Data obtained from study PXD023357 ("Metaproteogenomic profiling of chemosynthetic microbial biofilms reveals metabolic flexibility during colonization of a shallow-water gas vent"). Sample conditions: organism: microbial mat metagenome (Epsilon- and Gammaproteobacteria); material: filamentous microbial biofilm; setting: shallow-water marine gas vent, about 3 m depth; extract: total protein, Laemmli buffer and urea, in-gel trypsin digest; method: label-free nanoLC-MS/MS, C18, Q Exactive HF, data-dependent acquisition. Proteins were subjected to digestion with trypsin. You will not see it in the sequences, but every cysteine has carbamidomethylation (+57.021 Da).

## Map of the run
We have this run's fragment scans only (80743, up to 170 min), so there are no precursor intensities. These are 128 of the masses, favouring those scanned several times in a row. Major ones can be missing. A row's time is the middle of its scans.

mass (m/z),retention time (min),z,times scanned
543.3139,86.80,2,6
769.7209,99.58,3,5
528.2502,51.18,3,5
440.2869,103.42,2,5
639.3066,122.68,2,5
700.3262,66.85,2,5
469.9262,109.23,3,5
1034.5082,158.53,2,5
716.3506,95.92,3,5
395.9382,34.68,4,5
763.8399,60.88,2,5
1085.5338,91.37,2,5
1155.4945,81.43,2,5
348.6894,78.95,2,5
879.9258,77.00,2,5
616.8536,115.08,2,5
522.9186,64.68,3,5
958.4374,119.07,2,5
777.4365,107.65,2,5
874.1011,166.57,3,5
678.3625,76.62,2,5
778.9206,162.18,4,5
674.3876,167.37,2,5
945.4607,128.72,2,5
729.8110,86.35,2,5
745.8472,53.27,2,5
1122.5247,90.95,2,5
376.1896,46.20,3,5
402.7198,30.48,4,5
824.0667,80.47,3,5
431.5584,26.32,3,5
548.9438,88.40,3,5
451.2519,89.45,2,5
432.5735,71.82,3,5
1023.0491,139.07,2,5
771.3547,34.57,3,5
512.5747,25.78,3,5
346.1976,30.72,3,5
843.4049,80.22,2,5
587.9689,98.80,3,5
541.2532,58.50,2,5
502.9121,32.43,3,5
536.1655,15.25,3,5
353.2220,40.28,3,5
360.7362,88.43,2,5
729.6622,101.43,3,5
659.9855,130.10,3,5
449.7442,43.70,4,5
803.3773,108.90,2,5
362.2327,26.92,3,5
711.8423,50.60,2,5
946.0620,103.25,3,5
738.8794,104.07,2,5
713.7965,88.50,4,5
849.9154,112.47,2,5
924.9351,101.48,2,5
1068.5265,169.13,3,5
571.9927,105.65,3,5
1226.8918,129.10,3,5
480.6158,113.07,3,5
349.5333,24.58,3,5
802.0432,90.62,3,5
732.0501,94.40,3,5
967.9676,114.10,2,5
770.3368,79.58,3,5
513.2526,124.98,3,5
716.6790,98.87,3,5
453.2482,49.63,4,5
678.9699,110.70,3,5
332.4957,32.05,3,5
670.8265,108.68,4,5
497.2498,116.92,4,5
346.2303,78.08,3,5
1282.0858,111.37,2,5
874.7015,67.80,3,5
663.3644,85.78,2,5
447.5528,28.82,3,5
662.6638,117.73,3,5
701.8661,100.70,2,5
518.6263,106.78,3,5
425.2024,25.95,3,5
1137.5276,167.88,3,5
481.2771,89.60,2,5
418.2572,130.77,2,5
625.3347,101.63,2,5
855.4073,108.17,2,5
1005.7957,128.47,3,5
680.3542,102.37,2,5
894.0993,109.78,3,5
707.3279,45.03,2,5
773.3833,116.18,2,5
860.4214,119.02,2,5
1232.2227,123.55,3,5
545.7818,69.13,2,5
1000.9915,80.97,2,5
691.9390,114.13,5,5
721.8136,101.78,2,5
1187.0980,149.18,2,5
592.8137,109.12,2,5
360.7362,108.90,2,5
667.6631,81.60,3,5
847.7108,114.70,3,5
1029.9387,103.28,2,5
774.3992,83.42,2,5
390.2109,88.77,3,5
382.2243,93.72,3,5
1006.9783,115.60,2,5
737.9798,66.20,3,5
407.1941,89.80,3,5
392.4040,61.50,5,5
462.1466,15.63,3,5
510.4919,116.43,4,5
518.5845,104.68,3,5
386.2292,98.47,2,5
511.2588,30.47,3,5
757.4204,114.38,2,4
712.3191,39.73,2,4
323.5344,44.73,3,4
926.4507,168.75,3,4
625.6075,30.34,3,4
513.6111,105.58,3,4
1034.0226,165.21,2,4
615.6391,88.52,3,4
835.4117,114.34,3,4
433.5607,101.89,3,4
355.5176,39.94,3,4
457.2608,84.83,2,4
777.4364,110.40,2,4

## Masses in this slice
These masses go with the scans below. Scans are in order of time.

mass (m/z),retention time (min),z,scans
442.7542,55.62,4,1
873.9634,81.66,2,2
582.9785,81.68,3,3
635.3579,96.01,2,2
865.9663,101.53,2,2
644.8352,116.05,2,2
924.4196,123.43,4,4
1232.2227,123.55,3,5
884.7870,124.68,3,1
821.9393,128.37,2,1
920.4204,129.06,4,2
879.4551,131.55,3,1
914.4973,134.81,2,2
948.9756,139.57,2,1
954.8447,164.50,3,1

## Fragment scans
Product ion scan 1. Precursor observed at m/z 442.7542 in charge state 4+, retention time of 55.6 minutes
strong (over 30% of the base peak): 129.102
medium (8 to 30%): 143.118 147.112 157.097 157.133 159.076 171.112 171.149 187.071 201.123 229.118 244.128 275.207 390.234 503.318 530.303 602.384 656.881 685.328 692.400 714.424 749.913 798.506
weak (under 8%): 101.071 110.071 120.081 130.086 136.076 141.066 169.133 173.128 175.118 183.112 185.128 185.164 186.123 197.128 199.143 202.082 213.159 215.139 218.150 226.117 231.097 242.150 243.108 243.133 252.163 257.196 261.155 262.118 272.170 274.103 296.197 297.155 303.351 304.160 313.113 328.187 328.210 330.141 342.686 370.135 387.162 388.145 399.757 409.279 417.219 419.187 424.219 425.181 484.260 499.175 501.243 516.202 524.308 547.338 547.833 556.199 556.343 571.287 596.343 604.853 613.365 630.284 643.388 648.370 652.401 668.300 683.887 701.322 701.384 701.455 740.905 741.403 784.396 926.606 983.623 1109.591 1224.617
Candidate: GVIDASNQGKPVVLDKK
Chance of being right: 99%
Close rivals: none found
Assignments: 101.071 -> Imm-Q; 129.102 -> a2; 130.086 -> y1-NH3; 141.066 -> int. AS-H2O; 147.112 -> y1; 157.097 -> b2; 159.076 -> int. AS; 169.133 -> int. PV-CO; 171.149 -> int. VV-CO; 185.164 -> int. VI-CO; 186.123 -> int. GK; 187.071 -> int. DA; 197.128 -> int. PV; 199.143 -> int. VV; 201.123 -> int. ID-CO; 202.082 -> int. SN; 213.159 -> int. VI; 229.118 -> int. ID; 243.108 -> int. NQ; 244.128 -> int. DK; 252.163 -> y4(2+); 257.196 -> y2-H2O; 274.103 -> int. DAS; 275.207 -> y2; 296.197 -> int. PVV; 328.187 -> int. VID; 330.141 -> int. SNQ; 387.162 -> int. SNQG; 388.145 -> int. DASN; 390.234 -> y3; 399.757 -> y7(2+); 409.279 -> int. PVVL; 503.318 -> y4; 524.308 -> int. PVVLD; 547.338 -> y10-H2O(2+); 547.833 -> y10-NH3(2+); 556.343 -> y10(2+); 602.384 -> y5; 604.853 -> y11-NH3(2+); 613.365 -> y11(2+); 648.370 -> y12-NH3(2+); 652.401 -> int. PVVLDK; 656.881 -> y12(2+); 683.887 -> y13-NH3(2+); 692.400 -> y13(2+); 701.455 -> y6; 740.905 -> y14-H2O(2+); 741.403 -> y14-NH3(2+); 749.913 -> y14(2+); 798.506 -> y7; 926.606 -> y8; 983.623 -> y9

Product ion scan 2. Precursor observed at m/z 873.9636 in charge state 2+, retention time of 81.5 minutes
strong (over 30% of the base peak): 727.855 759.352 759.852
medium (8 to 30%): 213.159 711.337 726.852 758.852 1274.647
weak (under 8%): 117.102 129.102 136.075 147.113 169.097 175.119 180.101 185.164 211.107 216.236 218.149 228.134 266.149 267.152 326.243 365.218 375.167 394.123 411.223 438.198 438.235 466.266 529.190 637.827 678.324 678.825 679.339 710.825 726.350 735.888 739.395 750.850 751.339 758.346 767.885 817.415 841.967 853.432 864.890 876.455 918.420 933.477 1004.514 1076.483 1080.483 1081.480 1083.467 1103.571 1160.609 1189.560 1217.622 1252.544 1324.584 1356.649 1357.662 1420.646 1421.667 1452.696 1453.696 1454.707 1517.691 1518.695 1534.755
Candidate: LVIM[Oxidation]GGGVAGHTTATFAK
Chance of being right: 99%
Close rivals: none found
Assignments: 129.102 -> y1-H2O; 147.113 -> y1; 185.164 -> a2; 213.159 -> b2; 218.149 -> y2; 228.134 -> int. GVA; 326.243 -> b3; 365.218 -> y3; 375.167 -> int. IM[Oxidation]GG; 466.266 -> y4; 637.827 -> y14(2+); 711.337 -> y15(2+); 735.888 -> y16-CH4SO(2+); 739.395 -> y7; 767.885 -> y16(2+); 817.415 -> y17(2+); 841.967 -> p-CH4SO(2+); 876.455 -> y8; 933.477 -> y9; 1004.514 -> y10; 1103.571 -> y11; 1160.609 -> y12; 1217.622 -> y13; 1274.647 -> y14; 1421.667 -> y15; 1534.755 -> y16

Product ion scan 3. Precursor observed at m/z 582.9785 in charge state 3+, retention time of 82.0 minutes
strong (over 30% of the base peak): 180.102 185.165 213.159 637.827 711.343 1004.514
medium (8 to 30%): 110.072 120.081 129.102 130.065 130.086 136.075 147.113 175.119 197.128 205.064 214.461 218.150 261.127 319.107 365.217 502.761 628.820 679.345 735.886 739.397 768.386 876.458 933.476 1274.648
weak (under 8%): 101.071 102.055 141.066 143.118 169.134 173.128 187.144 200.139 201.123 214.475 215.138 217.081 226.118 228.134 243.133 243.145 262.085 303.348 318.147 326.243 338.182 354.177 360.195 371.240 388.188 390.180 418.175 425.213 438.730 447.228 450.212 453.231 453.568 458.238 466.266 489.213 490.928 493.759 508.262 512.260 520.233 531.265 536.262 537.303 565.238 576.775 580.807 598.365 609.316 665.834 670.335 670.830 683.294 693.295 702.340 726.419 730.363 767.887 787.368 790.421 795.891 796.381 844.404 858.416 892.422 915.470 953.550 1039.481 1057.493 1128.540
Same neutral mass as scan 2, at another charge. The peaks in common include that scan's y7, y8, y9, y10, y14, y14(2+), y15(2+) and y16(2+).
Candidate: LVIM[Oxidation]GGGVAGHTTATFAK
Chance of being right: 99%
Close rivals: none found
Assignments: 110.072 -> Imm-H; 120.081 -> Imm-F; 129.102 -> y1-H2O; 130.086 -> y1-NH3; 147.113 -> y1; 185.165 -> a2; 200.139 -> y2-H2O; 201.123 -> y2-NH3; 205.064 -> int. M[Oxidation]G; 213.159 -> b2; 218.150 -> y2; 228.134 -> int. GVA; 261.127 -> int. IM[Oxidation]; 262.085 -> int. M[Oxidation]GG; 318.147 -> int. IM[Oxidation]G; 319.107 -> int. M[Oxidation]GGG; 326.243 -> b3; 360.195 -> int. VIM[Oxidation]; 365.217 -> y3; 438.730 -> y8(2+); 458.238 -> y9-H2O(2+); 466.266 -> y4; 493.759 -> y10-H2O(2+); 502.761 -> y10(2+); 512.260 -> y16(3+); 537.303 -> y5; 580.807 -> y12(2+); 609.316 -> y13(2+); 628.820 -> y14-H2O(2+); 637.827 -> y14(2+); 679.345 -> y15-CH4SO(2+); 702.340 -> y15-H2O(2+); 711.343 -> y15(2+); 735.886 -> y16-CH4SO(2+); 739.397 -> y7; 767.887 -> y16(2+); 768.386 -> y16(2+) iso1; 876.458 -> y8; 915.470 -> y9-H2O; 933.476 -> y9; 1004.514 -> y10; 1274.648 -> y14

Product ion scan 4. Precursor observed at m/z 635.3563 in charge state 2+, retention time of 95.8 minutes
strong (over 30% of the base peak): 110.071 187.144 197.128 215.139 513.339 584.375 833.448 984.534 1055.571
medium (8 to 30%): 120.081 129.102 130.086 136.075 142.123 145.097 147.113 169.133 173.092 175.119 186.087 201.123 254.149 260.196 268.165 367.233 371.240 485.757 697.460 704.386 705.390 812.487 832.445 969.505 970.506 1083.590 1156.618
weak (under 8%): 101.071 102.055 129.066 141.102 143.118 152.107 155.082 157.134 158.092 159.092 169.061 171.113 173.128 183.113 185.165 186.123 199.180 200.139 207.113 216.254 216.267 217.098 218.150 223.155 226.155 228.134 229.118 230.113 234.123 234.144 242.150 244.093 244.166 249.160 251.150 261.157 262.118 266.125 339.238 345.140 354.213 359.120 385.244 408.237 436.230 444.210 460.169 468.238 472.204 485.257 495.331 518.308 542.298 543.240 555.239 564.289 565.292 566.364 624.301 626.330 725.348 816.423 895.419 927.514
Candidate: LTAGDDLAPGVLK
Chance of being right: 99%
Close rivals: none found
Assignments: 129.102 -> y1-H2O; 130.086 -> y1-NH3; 147.113 -> y1; 187.144 -> a2; 197.128 -> b2-H2O; 215.139 -> b2; 230.113 -> int. TAG; 244.093 -> int. AGD; 254.149 -> int. PGV; 260.196 -> y2; 268.165 -> b3-H2O; 345.140 -> int. TAGD; 359.120 -> int. AGDD; 367.233 -> int. PGVL; 513.339 -> y5; 555.239 -> b6-H2O; 584.375 -> y6; 697.460 -> y7; 812.487 -> y8; 927.514 -> y9; 984.534 -> y10; 1055.571 -> y11; 1156.618 -> y12

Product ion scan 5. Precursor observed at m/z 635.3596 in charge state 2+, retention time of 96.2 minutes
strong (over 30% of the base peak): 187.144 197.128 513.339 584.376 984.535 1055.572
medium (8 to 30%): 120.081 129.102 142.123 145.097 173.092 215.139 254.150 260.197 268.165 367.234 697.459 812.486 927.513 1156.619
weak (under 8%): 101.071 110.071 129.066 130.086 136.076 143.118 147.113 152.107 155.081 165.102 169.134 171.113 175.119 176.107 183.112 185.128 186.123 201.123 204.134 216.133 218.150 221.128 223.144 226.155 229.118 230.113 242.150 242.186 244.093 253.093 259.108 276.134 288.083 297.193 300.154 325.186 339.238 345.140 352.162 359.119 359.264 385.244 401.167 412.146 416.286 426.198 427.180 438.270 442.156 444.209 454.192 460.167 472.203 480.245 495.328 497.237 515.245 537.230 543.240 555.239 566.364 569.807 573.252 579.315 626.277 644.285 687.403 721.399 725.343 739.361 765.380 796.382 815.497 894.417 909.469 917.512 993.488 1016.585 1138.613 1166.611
Same precursor as scan 4 and at about the same time. Recurring here: scan 4's y5, y6, y7, y8, y9, y10, y11 and y12.
Candidate: LTAGDDLAPGVLK
Chance of being right: 90%
Close rivals: none found
Assignments: 101.071 -> int. AG-CO; 129.066 -> int. AG; 129.102 -> y1-H2O; 130.086 -> y1-NH3; 145.097 -> int. TA-CO; 147.113 -> y1; 155.081 -> int. PG; 173.092 -> int. TA; 185.128 -> int. LA; 187.144 -> a2; 197.128 -> b2-H2O; 201.123 -> int. DL-CO; 215.139 -> b2; 229.118 -> int. DL; 230.113 -> int. TAG; 242.186 -> y2-H2O; 244.093 -> int. AGD; 254.150 -> int. PGV; 260.197 -> y2; 268.165 -> b3-H2O; 288.083 -> int. GDD; 300.154 -> int. DLA; 325.186 -> b4-H2O; 345.140 -> int. TAGD; 359.119 -> int. AGDD; 359.264 -> y3; 367.234 -> int. PGVL; 401.167 -> int. GDDL; 416.286 -> y4; 513.339 -> y5; 555.239 -> b6-H2O; 569.807 -> y12-H2O(2+); 573.252 -> b6; 584.376 -> y6; 697.459 -> y7; 739.361 -> b8-H2O; 812.486 -> y8; 927.513 -> y9; 984.535 -> y10; 1055.572 -> y11; 1138.613 -> y12-H2O; 1156.619 -> y12

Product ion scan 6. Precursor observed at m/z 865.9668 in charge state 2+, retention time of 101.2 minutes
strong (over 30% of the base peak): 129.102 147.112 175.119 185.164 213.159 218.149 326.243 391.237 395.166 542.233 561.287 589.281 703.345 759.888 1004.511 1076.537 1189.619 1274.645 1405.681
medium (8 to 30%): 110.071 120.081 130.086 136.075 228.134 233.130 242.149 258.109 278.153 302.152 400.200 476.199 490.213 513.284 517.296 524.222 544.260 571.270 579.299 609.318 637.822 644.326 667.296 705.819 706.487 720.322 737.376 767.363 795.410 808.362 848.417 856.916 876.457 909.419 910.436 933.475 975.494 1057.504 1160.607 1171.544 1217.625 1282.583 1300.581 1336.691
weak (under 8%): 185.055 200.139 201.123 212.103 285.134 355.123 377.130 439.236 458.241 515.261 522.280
Relative to scan 2, the neutral mass is about 15.99 Da lighter. Recurring here: that scan's y2, y8, y9, y10, y12, y13, y14 and y14(2+). Moved by the same mass, divided by the ion's charge: that scan's y15 to 1405.681, y15(2+) to 703.345, y16(2+) to 759.888.
Candidate: LVIMGGGVAGHTTATFAK
Chance of being right: 99%
Close rivals: none found
Assignments: 110.071 -> Imm-H; 120.081 -> Imm-F; 129.102 -> y1-H2O; 130.086 -> y1-NH3; 147.112 -> y1; 185.164 -> a2; 200.139 -> y2-H2O; 201.123 -> y2-NH3; 213.159 -> b2; 218.149 -> y2; 228.134 -> int. GVA; 302.152 -> int. IMG; 326.243 -> b3; 458.241 -> y9-H2O(2+); 609.318 -> y13(2+); 637.822 -> y14(2+); 703.345 -> y15(2+); 759.888 -> y16(2+); 876.457 -> y8; 933.475 -> y9; 1004.511 -> y10; 1160.607 -> y12; 1217.625 -> y13; 1274.645 -> y14; 1405.681 -> y15
Another precursor seems to contribute: EQHFITGAQAMAEAVK (2+, m/z 865.93): 258.109 -> b2; 395.166 -> b3; 517.296 -> y5; 542.233 -> b4; 975.494 -> y10; 1076.537 -> y11; 1189.619 -> y12; 1336.691 -> y13

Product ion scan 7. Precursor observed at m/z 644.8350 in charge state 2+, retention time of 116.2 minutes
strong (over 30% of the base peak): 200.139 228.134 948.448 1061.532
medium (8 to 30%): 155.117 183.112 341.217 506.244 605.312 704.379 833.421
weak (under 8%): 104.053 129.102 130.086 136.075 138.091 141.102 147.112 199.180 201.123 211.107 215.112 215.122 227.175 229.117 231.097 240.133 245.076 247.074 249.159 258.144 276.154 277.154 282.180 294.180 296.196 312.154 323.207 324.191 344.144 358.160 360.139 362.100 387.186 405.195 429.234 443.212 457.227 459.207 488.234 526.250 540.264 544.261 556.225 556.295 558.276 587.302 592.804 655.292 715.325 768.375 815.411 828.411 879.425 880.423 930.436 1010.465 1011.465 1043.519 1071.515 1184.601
Candidate: NLIDEVVTEEK
Chance of being right: 99%
Close rivals: none found
Assignments: 129.102 -> y1-H2O; 130.086 -> y1-NH3; 147.112 -> y1; 183.112 -> int. VT-H2O; 199.180 -> int. LI-CO; 200.139 -> a2; 201.123 -> int. VT; 211.107 -> b2-NH3; 227.175 -> int. LI; 228.134 -> b2; 229.117 -> int. ID; 231.097 -> int. TE; 245.076 -> int. DE; 258.144 -> y2-H2O; 276.154 -> y2; 323.207 -> b3-H2O; 324.191 -> b3-NH3; 341.217 -> b3; 344.144 -> int. DEV; 358.160 -> int. IDE; 360.139 -> int. TEE; 387.186 -> y3-H2O; 405.195 -> y3; 429.234 -> int. EVVT; 443.212 -> int. DEVV; 457.227 -> int. IDEV; 459.207 -> int. VTEE; 488.234 -> y4-H2O; 506.244 -> y4; 587.302 -> y5-H2O; 605.312 -> y5; 704.379 -> y6; 815.411 -> y7-H2O; 833.421 -> y7; 930.436 -> y8-H2O; 948.448 -> y8; 1043.519 -> y9-H2O; 1061.532 -> y9

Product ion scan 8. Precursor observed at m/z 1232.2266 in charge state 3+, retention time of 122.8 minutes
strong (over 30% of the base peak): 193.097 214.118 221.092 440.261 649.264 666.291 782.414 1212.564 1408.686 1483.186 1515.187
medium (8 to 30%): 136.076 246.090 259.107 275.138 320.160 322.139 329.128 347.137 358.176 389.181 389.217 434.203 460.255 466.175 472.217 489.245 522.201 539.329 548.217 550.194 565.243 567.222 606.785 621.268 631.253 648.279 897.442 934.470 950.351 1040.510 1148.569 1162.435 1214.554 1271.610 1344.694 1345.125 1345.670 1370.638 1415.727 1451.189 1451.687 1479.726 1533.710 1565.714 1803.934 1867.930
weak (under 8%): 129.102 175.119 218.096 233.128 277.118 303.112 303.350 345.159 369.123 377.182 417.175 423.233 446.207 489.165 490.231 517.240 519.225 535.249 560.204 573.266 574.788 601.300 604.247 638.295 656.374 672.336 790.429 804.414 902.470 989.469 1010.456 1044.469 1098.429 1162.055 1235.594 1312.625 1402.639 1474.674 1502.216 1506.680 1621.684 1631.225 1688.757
Candidate: GYVE[Methyl]MTPED[Methyl]MAFSEPDPYKAPVPAM[Oxidation]DNEVPPAR
Chance of being right: 10%
Close rivals: GYVEMTPE[Methyl]D[Methyl]MAFSEPDPYKAPVPAM[Oxidation]DNEVPPAR 10%; GYVEMTPED[Methyl]MAFSE[Methyl]PDPYKAPVPAM[Oxidation]DNEVPPAR 10%
Assignments (first sequence): 136.076 -> Imm-Y; 175.119 -> y1; 193.097 -> a2; 221.092 -> b2; 320.160 -> b3; 389.217 -> int. PYK; 423.233 -> y4-NH3; 440.261 -> y4; 460.255 -> int. PYKA; 539.329 -> y5; 574.788 -> y11-CH4SO(2+); 601.300 -> int. PDPYK; 606.785 -> y11(2+); 656.374 -> int. PYKAPV; 672.336 -> int. PDPYKA; 782.414 -> y7; 804.414 -> y15(2+); 897.442 -> y8; 902.470 -> y17-CH4SO(2+); 934.470 -> y17(2+); 1040.510 -> y19(2+); 1044.469 -> y9; 1148.569 -> y11-CH4SO; 1212.564 -> y11; 1344.694 -> y13-CH4SO; 1408.686 -> y13; 1415.727 -> y14-CH4SO; 1479.726 -> y14; 1803.934 -> y17-CH4SO; 1867.930 -> y17

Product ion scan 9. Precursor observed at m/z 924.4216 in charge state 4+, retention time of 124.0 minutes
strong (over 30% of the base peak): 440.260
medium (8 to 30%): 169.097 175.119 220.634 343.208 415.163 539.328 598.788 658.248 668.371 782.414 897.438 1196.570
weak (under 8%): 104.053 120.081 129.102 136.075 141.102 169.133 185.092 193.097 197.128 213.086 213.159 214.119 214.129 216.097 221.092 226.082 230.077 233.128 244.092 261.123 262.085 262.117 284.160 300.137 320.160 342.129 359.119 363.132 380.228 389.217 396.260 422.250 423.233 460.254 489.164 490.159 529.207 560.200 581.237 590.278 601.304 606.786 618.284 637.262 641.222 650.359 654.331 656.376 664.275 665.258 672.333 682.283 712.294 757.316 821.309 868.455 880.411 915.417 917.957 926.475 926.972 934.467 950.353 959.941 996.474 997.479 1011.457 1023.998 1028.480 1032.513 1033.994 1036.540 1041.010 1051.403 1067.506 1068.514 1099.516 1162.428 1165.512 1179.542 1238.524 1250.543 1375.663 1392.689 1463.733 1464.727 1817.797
Candidate: no peptide assigned

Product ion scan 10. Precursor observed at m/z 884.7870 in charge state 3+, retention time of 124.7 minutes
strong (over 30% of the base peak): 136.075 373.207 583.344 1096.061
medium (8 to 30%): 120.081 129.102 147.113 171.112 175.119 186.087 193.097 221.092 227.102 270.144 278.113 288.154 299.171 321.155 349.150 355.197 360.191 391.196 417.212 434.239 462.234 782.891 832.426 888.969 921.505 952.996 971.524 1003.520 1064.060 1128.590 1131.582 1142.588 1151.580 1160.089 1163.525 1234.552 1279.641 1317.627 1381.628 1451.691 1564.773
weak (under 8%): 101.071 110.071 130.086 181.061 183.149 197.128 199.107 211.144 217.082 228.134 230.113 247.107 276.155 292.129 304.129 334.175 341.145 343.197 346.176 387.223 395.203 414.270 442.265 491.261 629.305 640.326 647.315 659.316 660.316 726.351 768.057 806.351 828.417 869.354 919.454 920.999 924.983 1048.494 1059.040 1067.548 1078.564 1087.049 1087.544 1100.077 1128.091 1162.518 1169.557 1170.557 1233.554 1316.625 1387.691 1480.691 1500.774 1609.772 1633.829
Candidate: LGYGAGQTGALVIGDHGQNM[Oxidation]IPLPQ[Deamidated]K
Chance of being right: 98%
Close rivals: none found
Assignments: 101.071 -> Imm-Q; 110.071 -> Imm-H; 129.102 -> y1-H2O; 130.086 -> y1-NH3; 136.075 -> Imm-Y; 147.113 -> y1; 171.112 -> b2; 183.149 -> int. IP-CO; 186.087 -> int. GQ; 193.097 -> int. GY-CO; 199.107 -> int. PQ[Deamidated]-CO; 211.144 -> int. IP; 221.092 -> int. GY; 227.102 -> int. PQ[Deamidated]; 230.113 -> int. QT; 276.155 -> y2; 278.113 -> int. GYG; 292.129 -> int. YGA; 334.175 -> b3; 343.197 -> int. TGAL; 349.150 -> int. GYGA; 355.197 -> y3-H2O; 373.207 -> y3; 391.196 -> b4; 434.239 -> a5; 462.234 -> b5; 583.344 -> y5; 629.305 -> b7-H2O; 640.326 -> y11(2+); 647.315 -> b7; 726.351 -> y13(2+); 782.891 -> y14(2+); 832.426 -> y15(2+); 888.969 -> y16(2+); 920.999 -> y18-CH4SO(2+); 921.505 -> y18-CH4SO(2+) iso1; 952.996 -> y18(2+); 971.524 -> y19-CH4SO(2+); 1003.520 -> y19(2+); 1059.040 -> y20-NH3(2+); 1064.060 -> y21-CH4SO(2+); 1067.548 -> y20(2+); 1087.049 -> y21-H2O(2+); 1087.544 -> y21-NH3(2+); 1096.061 -> y21(2+); 1128.091 -> y23-CH4SO(2+); 1128.590 -> y23-CH4SO(2+) iso1; 1131.582 -> y22(2+); 1142.588 -> y10; 1151.580 -> y23-NH3(2+); 1160.089 -> y23(2+); 1279.641 -> y11; 1387.691 -> y13-CH4SO; 1451.691 -> y13; 1500.774 -> y14-CH4SO; 1564.773 -> y14

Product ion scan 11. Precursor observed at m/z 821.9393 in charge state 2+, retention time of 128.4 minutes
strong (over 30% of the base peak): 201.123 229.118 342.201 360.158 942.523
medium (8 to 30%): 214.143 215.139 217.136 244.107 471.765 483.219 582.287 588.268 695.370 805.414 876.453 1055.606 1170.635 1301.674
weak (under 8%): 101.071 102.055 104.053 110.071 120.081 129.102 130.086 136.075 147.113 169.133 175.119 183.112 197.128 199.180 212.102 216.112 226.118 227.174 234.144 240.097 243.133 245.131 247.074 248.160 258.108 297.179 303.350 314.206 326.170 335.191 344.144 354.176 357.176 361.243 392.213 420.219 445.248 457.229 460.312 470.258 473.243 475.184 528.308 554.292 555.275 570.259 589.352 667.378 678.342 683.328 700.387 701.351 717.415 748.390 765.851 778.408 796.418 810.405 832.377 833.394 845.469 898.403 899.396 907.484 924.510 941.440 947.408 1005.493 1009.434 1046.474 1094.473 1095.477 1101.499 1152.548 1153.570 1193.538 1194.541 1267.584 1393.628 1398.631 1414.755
Candidate: DIIMDIPQQEVITK
Chance of being right: 99%
Close rivals: none found
Assignments: 101.071 -> Imm-Q; 102.055 -> Imm-E; 104.053 -> Imm-M; 129.102 -> y1-H2O; 130.086 -> y1-NH3; 147.113 -> y1; 197.128 -> int. IT-H2O; 199.180 -> int. II-CO; 201.123 -> a2; 215.139 -> int. IT; 217.136 -> int. IM-CO; 226.118 -> int. PQ; 227.174 -> int. II; 229.118 -> b2; 240.097 -> int. QE-H2O; 245.131 -> int. IM; 247.074 -> int. MD; 248.160 -> y2; 258.108 -> int. QE; 314.206 -> a3; 326.170 -> int. DIP; 342.201 -> b3; 354.176 -> int. PQQ; 357.176 -> int. QEV; 360.158 -> int. IMD; 361.243 -> y3; 445.248 -> a4; 460.312 -> y4; 470.258 -> int. QEVI; 471.765 -> y8(2+); 473.243 -> b4; 483.219 -> int. PQQE; 528.308 -> y9(2+); 570.259 -> b5-H2O; 582.287 -> int. PQQEV; 588.268 -> b5; 589.352 -> y5; 695.370 -> int. PQQEVI; 700.387 -> y6-NH3; 701.351 -> b6; 717.415 -> y6; 845.469 -> y7; 924.510 -> y8-H2O; 942.523 -> y8; 1055.606 -> y9; 1170.635 -> y10; 1301.674 -> y11; 1414.755 -> y12

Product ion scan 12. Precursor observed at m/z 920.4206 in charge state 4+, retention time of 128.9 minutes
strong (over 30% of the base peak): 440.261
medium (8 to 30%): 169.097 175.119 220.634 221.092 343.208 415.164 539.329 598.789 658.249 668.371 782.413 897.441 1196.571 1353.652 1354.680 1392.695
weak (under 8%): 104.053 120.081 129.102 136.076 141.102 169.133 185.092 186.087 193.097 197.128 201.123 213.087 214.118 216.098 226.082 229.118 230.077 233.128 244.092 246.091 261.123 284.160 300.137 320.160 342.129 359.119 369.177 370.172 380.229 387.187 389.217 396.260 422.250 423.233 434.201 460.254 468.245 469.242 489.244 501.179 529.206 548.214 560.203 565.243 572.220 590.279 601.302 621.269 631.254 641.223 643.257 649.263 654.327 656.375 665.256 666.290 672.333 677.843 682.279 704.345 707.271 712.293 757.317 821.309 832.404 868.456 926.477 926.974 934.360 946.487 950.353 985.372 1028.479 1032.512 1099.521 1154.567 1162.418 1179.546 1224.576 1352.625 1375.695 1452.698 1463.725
Candidate: GYVEMTPEDMAFS[Formyl]EPDPYKAPVPAMDNEVPPAR
Chance of being right: 45%
Close rivals: GYVEMT[Formyl]PEDMAFSEPDPYKAPVPAMDNEVPPAR 35%
Assignments (first sequence): 104.053 -> Imm-M; 120.081 -> Imm-F; 136.076 -> Imm-Y; 141.102 -> int. AP-CO; 169.097 -> int. AP; 169.133 -> int. PV-CO; 175.119 -> y1; 185.092 -> int. PD-CO; 193.097 -> a2; 197.128 -> int. PV; 201.123 -> int. VE-CO; 213.087 -> int. PD; 216.098 -> int. NE-CO; 220.634 -> y4(2+); 221.092 -> b2; 226.082 -> int. NE-H2O; 229.118 -> int. VE; 230.077 -> int. DN; 233.128 -> int. PY-CO; 244.092 -> int. NE; 261.123 -> int. PY; 300.137 -> int. PAM; 320.160 -> b3; 342.129 -> int. PED; 343.208 -> y3; 359.119 -> int. DNE; 389.217 -> int. PYK; 396.260 -> int. KAPV; 415.164 -> int. PAMD; 422.250 -> y4-H2O; 423.233 -> y4-NH3; 440.261 -> y4; 460.254 -> int. PYKA; 529.206 -> int. PAMDN; 539.329 -> y5; 590.279 -> y11-NH3(2+); 598.789 -> y11(2+); 656.375 -> int. PYKAPV; 658.249 -> int. PAMDNE; 668.371 -> y6; 672.333 -> int. PDPYKA; 782.413 -> y7; 897.441 -> y8; 926.477 -> y17(2+); 926.974 -> y17(2+) iso1; 1028.479 -> y9; 1032.512 -> y19(2+); 1099.521 -> y10; 1179.546 -> y11-NH3; 1196.571 -> y11; 1392.695 -> y13; 1463.725 -> y14

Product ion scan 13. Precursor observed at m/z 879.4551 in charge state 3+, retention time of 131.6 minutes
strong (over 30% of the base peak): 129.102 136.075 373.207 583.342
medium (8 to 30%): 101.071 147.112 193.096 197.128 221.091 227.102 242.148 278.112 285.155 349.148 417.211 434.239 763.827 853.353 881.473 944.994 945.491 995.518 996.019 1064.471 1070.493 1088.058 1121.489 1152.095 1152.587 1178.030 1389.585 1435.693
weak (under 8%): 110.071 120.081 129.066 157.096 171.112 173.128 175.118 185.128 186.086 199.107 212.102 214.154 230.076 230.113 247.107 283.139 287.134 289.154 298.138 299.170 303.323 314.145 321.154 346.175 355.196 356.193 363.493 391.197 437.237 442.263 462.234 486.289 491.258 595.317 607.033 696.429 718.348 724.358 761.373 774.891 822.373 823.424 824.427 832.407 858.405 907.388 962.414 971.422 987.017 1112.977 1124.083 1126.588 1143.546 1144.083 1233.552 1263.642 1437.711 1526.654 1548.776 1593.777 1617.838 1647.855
Relative to scan 10, this peptide measures about 16.00 Da lighter. Recurring here: scan 10's b2, b4, b5, y1, y3 and y5. Shifted by that mass, divided by the ion's charge: scan 10's y10 to 1126.588, y11 to 1263.642, y13 to 1435.693, y13(2+) to 718.348, y14 to 1548.776.
Candidate: LGYGAGQTGALVIGDHGQNMIPLPQ[Deamidated]K
Chance of being right: 98%
Close rivals: none found
Assignments: 101.071 -> Imm-Q; 110.071 -> Imm-H; 129.066 -> int. GA; 129.102 -> y1-H2O; 136.075 -> Imm-Y; 147.112 -> y1; 171.112 -> b2; 185.128 -> int. AL; 186.086 -> int. GQ; 193.096 -> int. GY-CO; 199.107 -> int. PQ[Deamidated]-CO; 212.102 -> int. QT-H2O; 221.091 -> int. GY; 227.102 -> int. PQ[Deamidated]; 230.113 -> int. QT; 242.148 -> int. GAL; 278.112 -> int. GYG; 287.134 -> int. GQT; 314.145 -> int. GAGQ; 349.148 -> int. GYGA; 355.196 -> y3-H2O; 373.207 -> y3; 391.197 -> b4; 434.239 -> a5; 437.237 -> int. PLPQ[Deamidated]; 462.234 -> b5; 486.289 -> y4; 583.342 -> y5; 696.429 -> y6; 718.348 -> y13(2+); 774.891 -> y14(2+); 824.427 -> y15(2+); 858.405 -> b10-H2O; 944.994 -> y18(2+); 945.491 -> y18(2+) iso1; 987.017 -> y19-NH3(2+); 995.518 -> y19(2+); 996.019 -> y19(2+) iso1; 1088.058 -> y21(2+); 1126.588 -> y10; 1152.095 -> y23(2+); 1152.587 -> y23(2+) iso1; 1263.642 -> y11; 1435.693 -> y13; 1548.776 -> y14; 1647.855 -> y15

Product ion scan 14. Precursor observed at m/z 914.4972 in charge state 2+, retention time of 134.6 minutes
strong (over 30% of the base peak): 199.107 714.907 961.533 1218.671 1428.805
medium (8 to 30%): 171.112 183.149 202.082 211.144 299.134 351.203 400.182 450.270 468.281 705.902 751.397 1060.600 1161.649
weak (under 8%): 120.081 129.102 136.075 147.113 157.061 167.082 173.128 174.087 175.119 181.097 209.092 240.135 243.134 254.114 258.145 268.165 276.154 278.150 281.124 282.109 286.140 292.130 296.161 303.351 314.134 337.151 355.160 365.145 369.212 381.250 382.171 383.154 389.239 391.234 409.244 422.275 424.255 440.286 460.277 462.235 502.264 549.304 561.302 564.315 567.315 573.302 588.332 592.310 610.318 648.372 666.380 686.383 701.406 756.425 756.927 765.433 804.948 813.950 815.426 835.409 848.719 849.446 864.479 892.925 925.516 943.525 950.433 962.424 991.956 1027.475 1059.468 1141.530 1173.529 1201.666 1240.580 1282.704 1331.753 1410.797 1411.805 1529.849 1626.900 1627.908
Candidate: unknown

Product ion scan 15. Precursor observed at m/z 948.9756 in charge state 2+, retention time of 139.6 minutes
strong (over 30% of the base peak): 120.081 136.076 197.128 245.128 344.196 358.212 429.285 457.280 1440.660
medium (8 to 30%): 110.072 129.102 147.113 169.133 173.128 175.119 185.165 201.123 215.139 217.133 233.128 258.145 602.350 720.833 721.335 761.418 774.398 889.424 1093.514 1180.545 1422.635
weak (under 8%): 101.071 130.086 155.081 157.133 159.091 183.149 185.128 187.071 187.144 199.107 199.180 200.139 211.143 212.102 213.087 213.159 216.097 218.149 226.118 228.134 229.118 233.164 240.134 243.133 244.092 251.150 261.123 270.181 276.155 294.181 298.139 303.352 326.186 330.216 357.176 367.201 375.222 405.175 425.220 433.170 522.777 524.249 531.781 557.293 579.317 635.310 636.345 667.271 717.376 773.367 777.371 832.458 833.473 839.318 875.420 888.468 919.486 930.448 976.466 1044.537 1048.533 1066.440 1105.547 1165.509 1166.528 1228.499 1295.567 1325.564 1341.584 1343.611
Candidate: VPFIPYSGFN[Deamidated]GDNLVEK
Chance of being right: 99%
Close rivals: none found
Assignments: 120.081 -> Imm-F; 129.102 -> y1-H2O; 130.086 -> y1-NH3; 136.076 -> Imm-Y; 147.113 -> y1; 169.133 -> a2; 183.149 -> int. IP-CO; 185.165 -> int. LV-CO; 197.128 -> b2; 200.139 -> int. NL-CO; 201.123 -> int. VE-CO; 211.143 -> int. IP; 213.159 -> int. LV; 217.133 -> int. PF-CO; 228.134 -> int. NL; 229.118 -> int. VE; 233.128 -> int. PY-CO; 245.128 -> int. PF; 258.145 -> y2-H2O; 261.123 -> int. PY; 276.155 -> y2; 326.186 -> b3-H2O; 344.196 -> b3; 358.212 -> int. PFI; 375.222 -> y3; 405.175 -> int. PYSG; 429.285 -> a4; 457.280 -> b4; 602.350 -> y5; 667.271 -> int. PYSGFN[Deamidated]; 717.376 -> y6; 720.833 -> y13(2+); 721.335 -> y13(2+) iso1; 774.398 -> y7; 777.371 -> y14(2+); 889.424 -> y8; 1093.514 -> y10; 1343.611 -> y12; 1440.660 -> y13

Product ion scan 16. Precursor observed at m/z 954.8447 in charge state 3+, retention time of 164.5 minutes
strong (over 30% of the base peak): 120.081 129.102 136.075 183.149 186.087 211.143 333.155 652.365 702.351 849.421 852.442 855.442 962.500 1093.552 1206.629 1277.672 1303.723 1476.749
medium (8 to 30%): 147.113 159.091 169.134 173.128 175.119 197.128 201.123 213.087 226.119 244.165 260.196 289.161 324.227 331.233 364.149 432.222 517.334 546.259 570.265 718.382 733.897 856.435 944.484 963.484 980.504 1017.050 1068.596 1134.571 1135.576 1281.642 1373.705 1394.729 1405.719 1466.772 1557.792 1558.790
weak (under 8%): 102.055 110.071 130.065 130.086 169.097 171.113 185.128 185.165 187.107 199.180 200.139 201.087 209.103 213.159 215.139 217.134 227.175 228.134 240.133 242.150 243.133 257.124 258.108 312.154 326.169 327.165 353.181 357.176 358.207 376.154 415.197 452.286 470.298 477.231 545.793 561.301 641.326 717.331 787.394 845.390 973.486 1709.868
Candidate: FKGGQSISISEFIYPLLQGYDSVALK at M+2
Chance of being right: 90%
Close rivals: none found
Assignments: 102.055 -> Imm-E; 120.081 -> Imm-F; 129.102 -> y1-H2O; 130.086 -> y1-NH3; 136.075 -> Imm-Y; 147.113 -> y1; 260.196 -> y2; 324.227 -> int. PLL; 331.233 -> y3; 364.149 -> int. SEF; 452.286 -> int. PLLQ; 477.231 -> int. ISEF; 517.334 -> y5; 641.326 -> b12(2+); 652.365 -> y12(2+); 718.382 -> b7; 733.897 -> y13(2+); 852.442 -> y8; 962.500 -> y9-H2O; 963.484 -> y9-NH3; 980.504 -> y9; 1134.571 -> b11; 1135.576 -> b11 iso1; 1281.642 -> b12; 1303.723 -> y12; 1394.729 -> b13; 1557.792 -> b14; 1558.790 -> b14 iso1

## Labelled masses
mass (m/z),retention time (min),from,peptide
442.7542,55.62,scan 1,GVIDASNQGKPVVLDKK
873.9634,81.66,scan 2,LVIM[Oxidation]GGGVAGHTTATFAK
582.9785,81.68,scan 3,LVIM[Oxidation]GGGVAGHTTATFAK
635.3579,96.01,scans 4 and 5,LTAGDDLAPGVLK
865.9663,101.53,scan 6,LVIMGGGVAGHTTATFAK
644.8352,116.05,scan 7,NLIDEVVTEEK
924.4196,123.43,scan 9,unknown
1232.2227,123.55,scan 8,GYVE[Methyl]MTPED[Methyl]MAFSEPDPYKAPVPAM[Oxidation]DNEVPPAR (only a guess)
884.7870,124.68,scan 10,LGYGAGQTGALVIGDHGQNM[Oxidation]IPLPQ[Deamidated]K
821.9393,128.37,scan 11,DIIMDIPQQEVITK
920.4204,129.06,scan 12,GYVEMTPEDMAFS[Formyl]EPDPYKAPVPAMDNEVPPAR (only a guess)
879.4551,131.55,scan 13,LGYGAGQTGALVIGDHGQNMIPLPQ[Deamidated]K
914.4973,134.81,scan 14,unknown
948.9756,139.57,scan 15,VPFIPYSGFN[Deamidated]GDNLVEK
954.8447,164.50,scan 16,FKGGQSISISEFIYPLLQGYDSVALK at M+2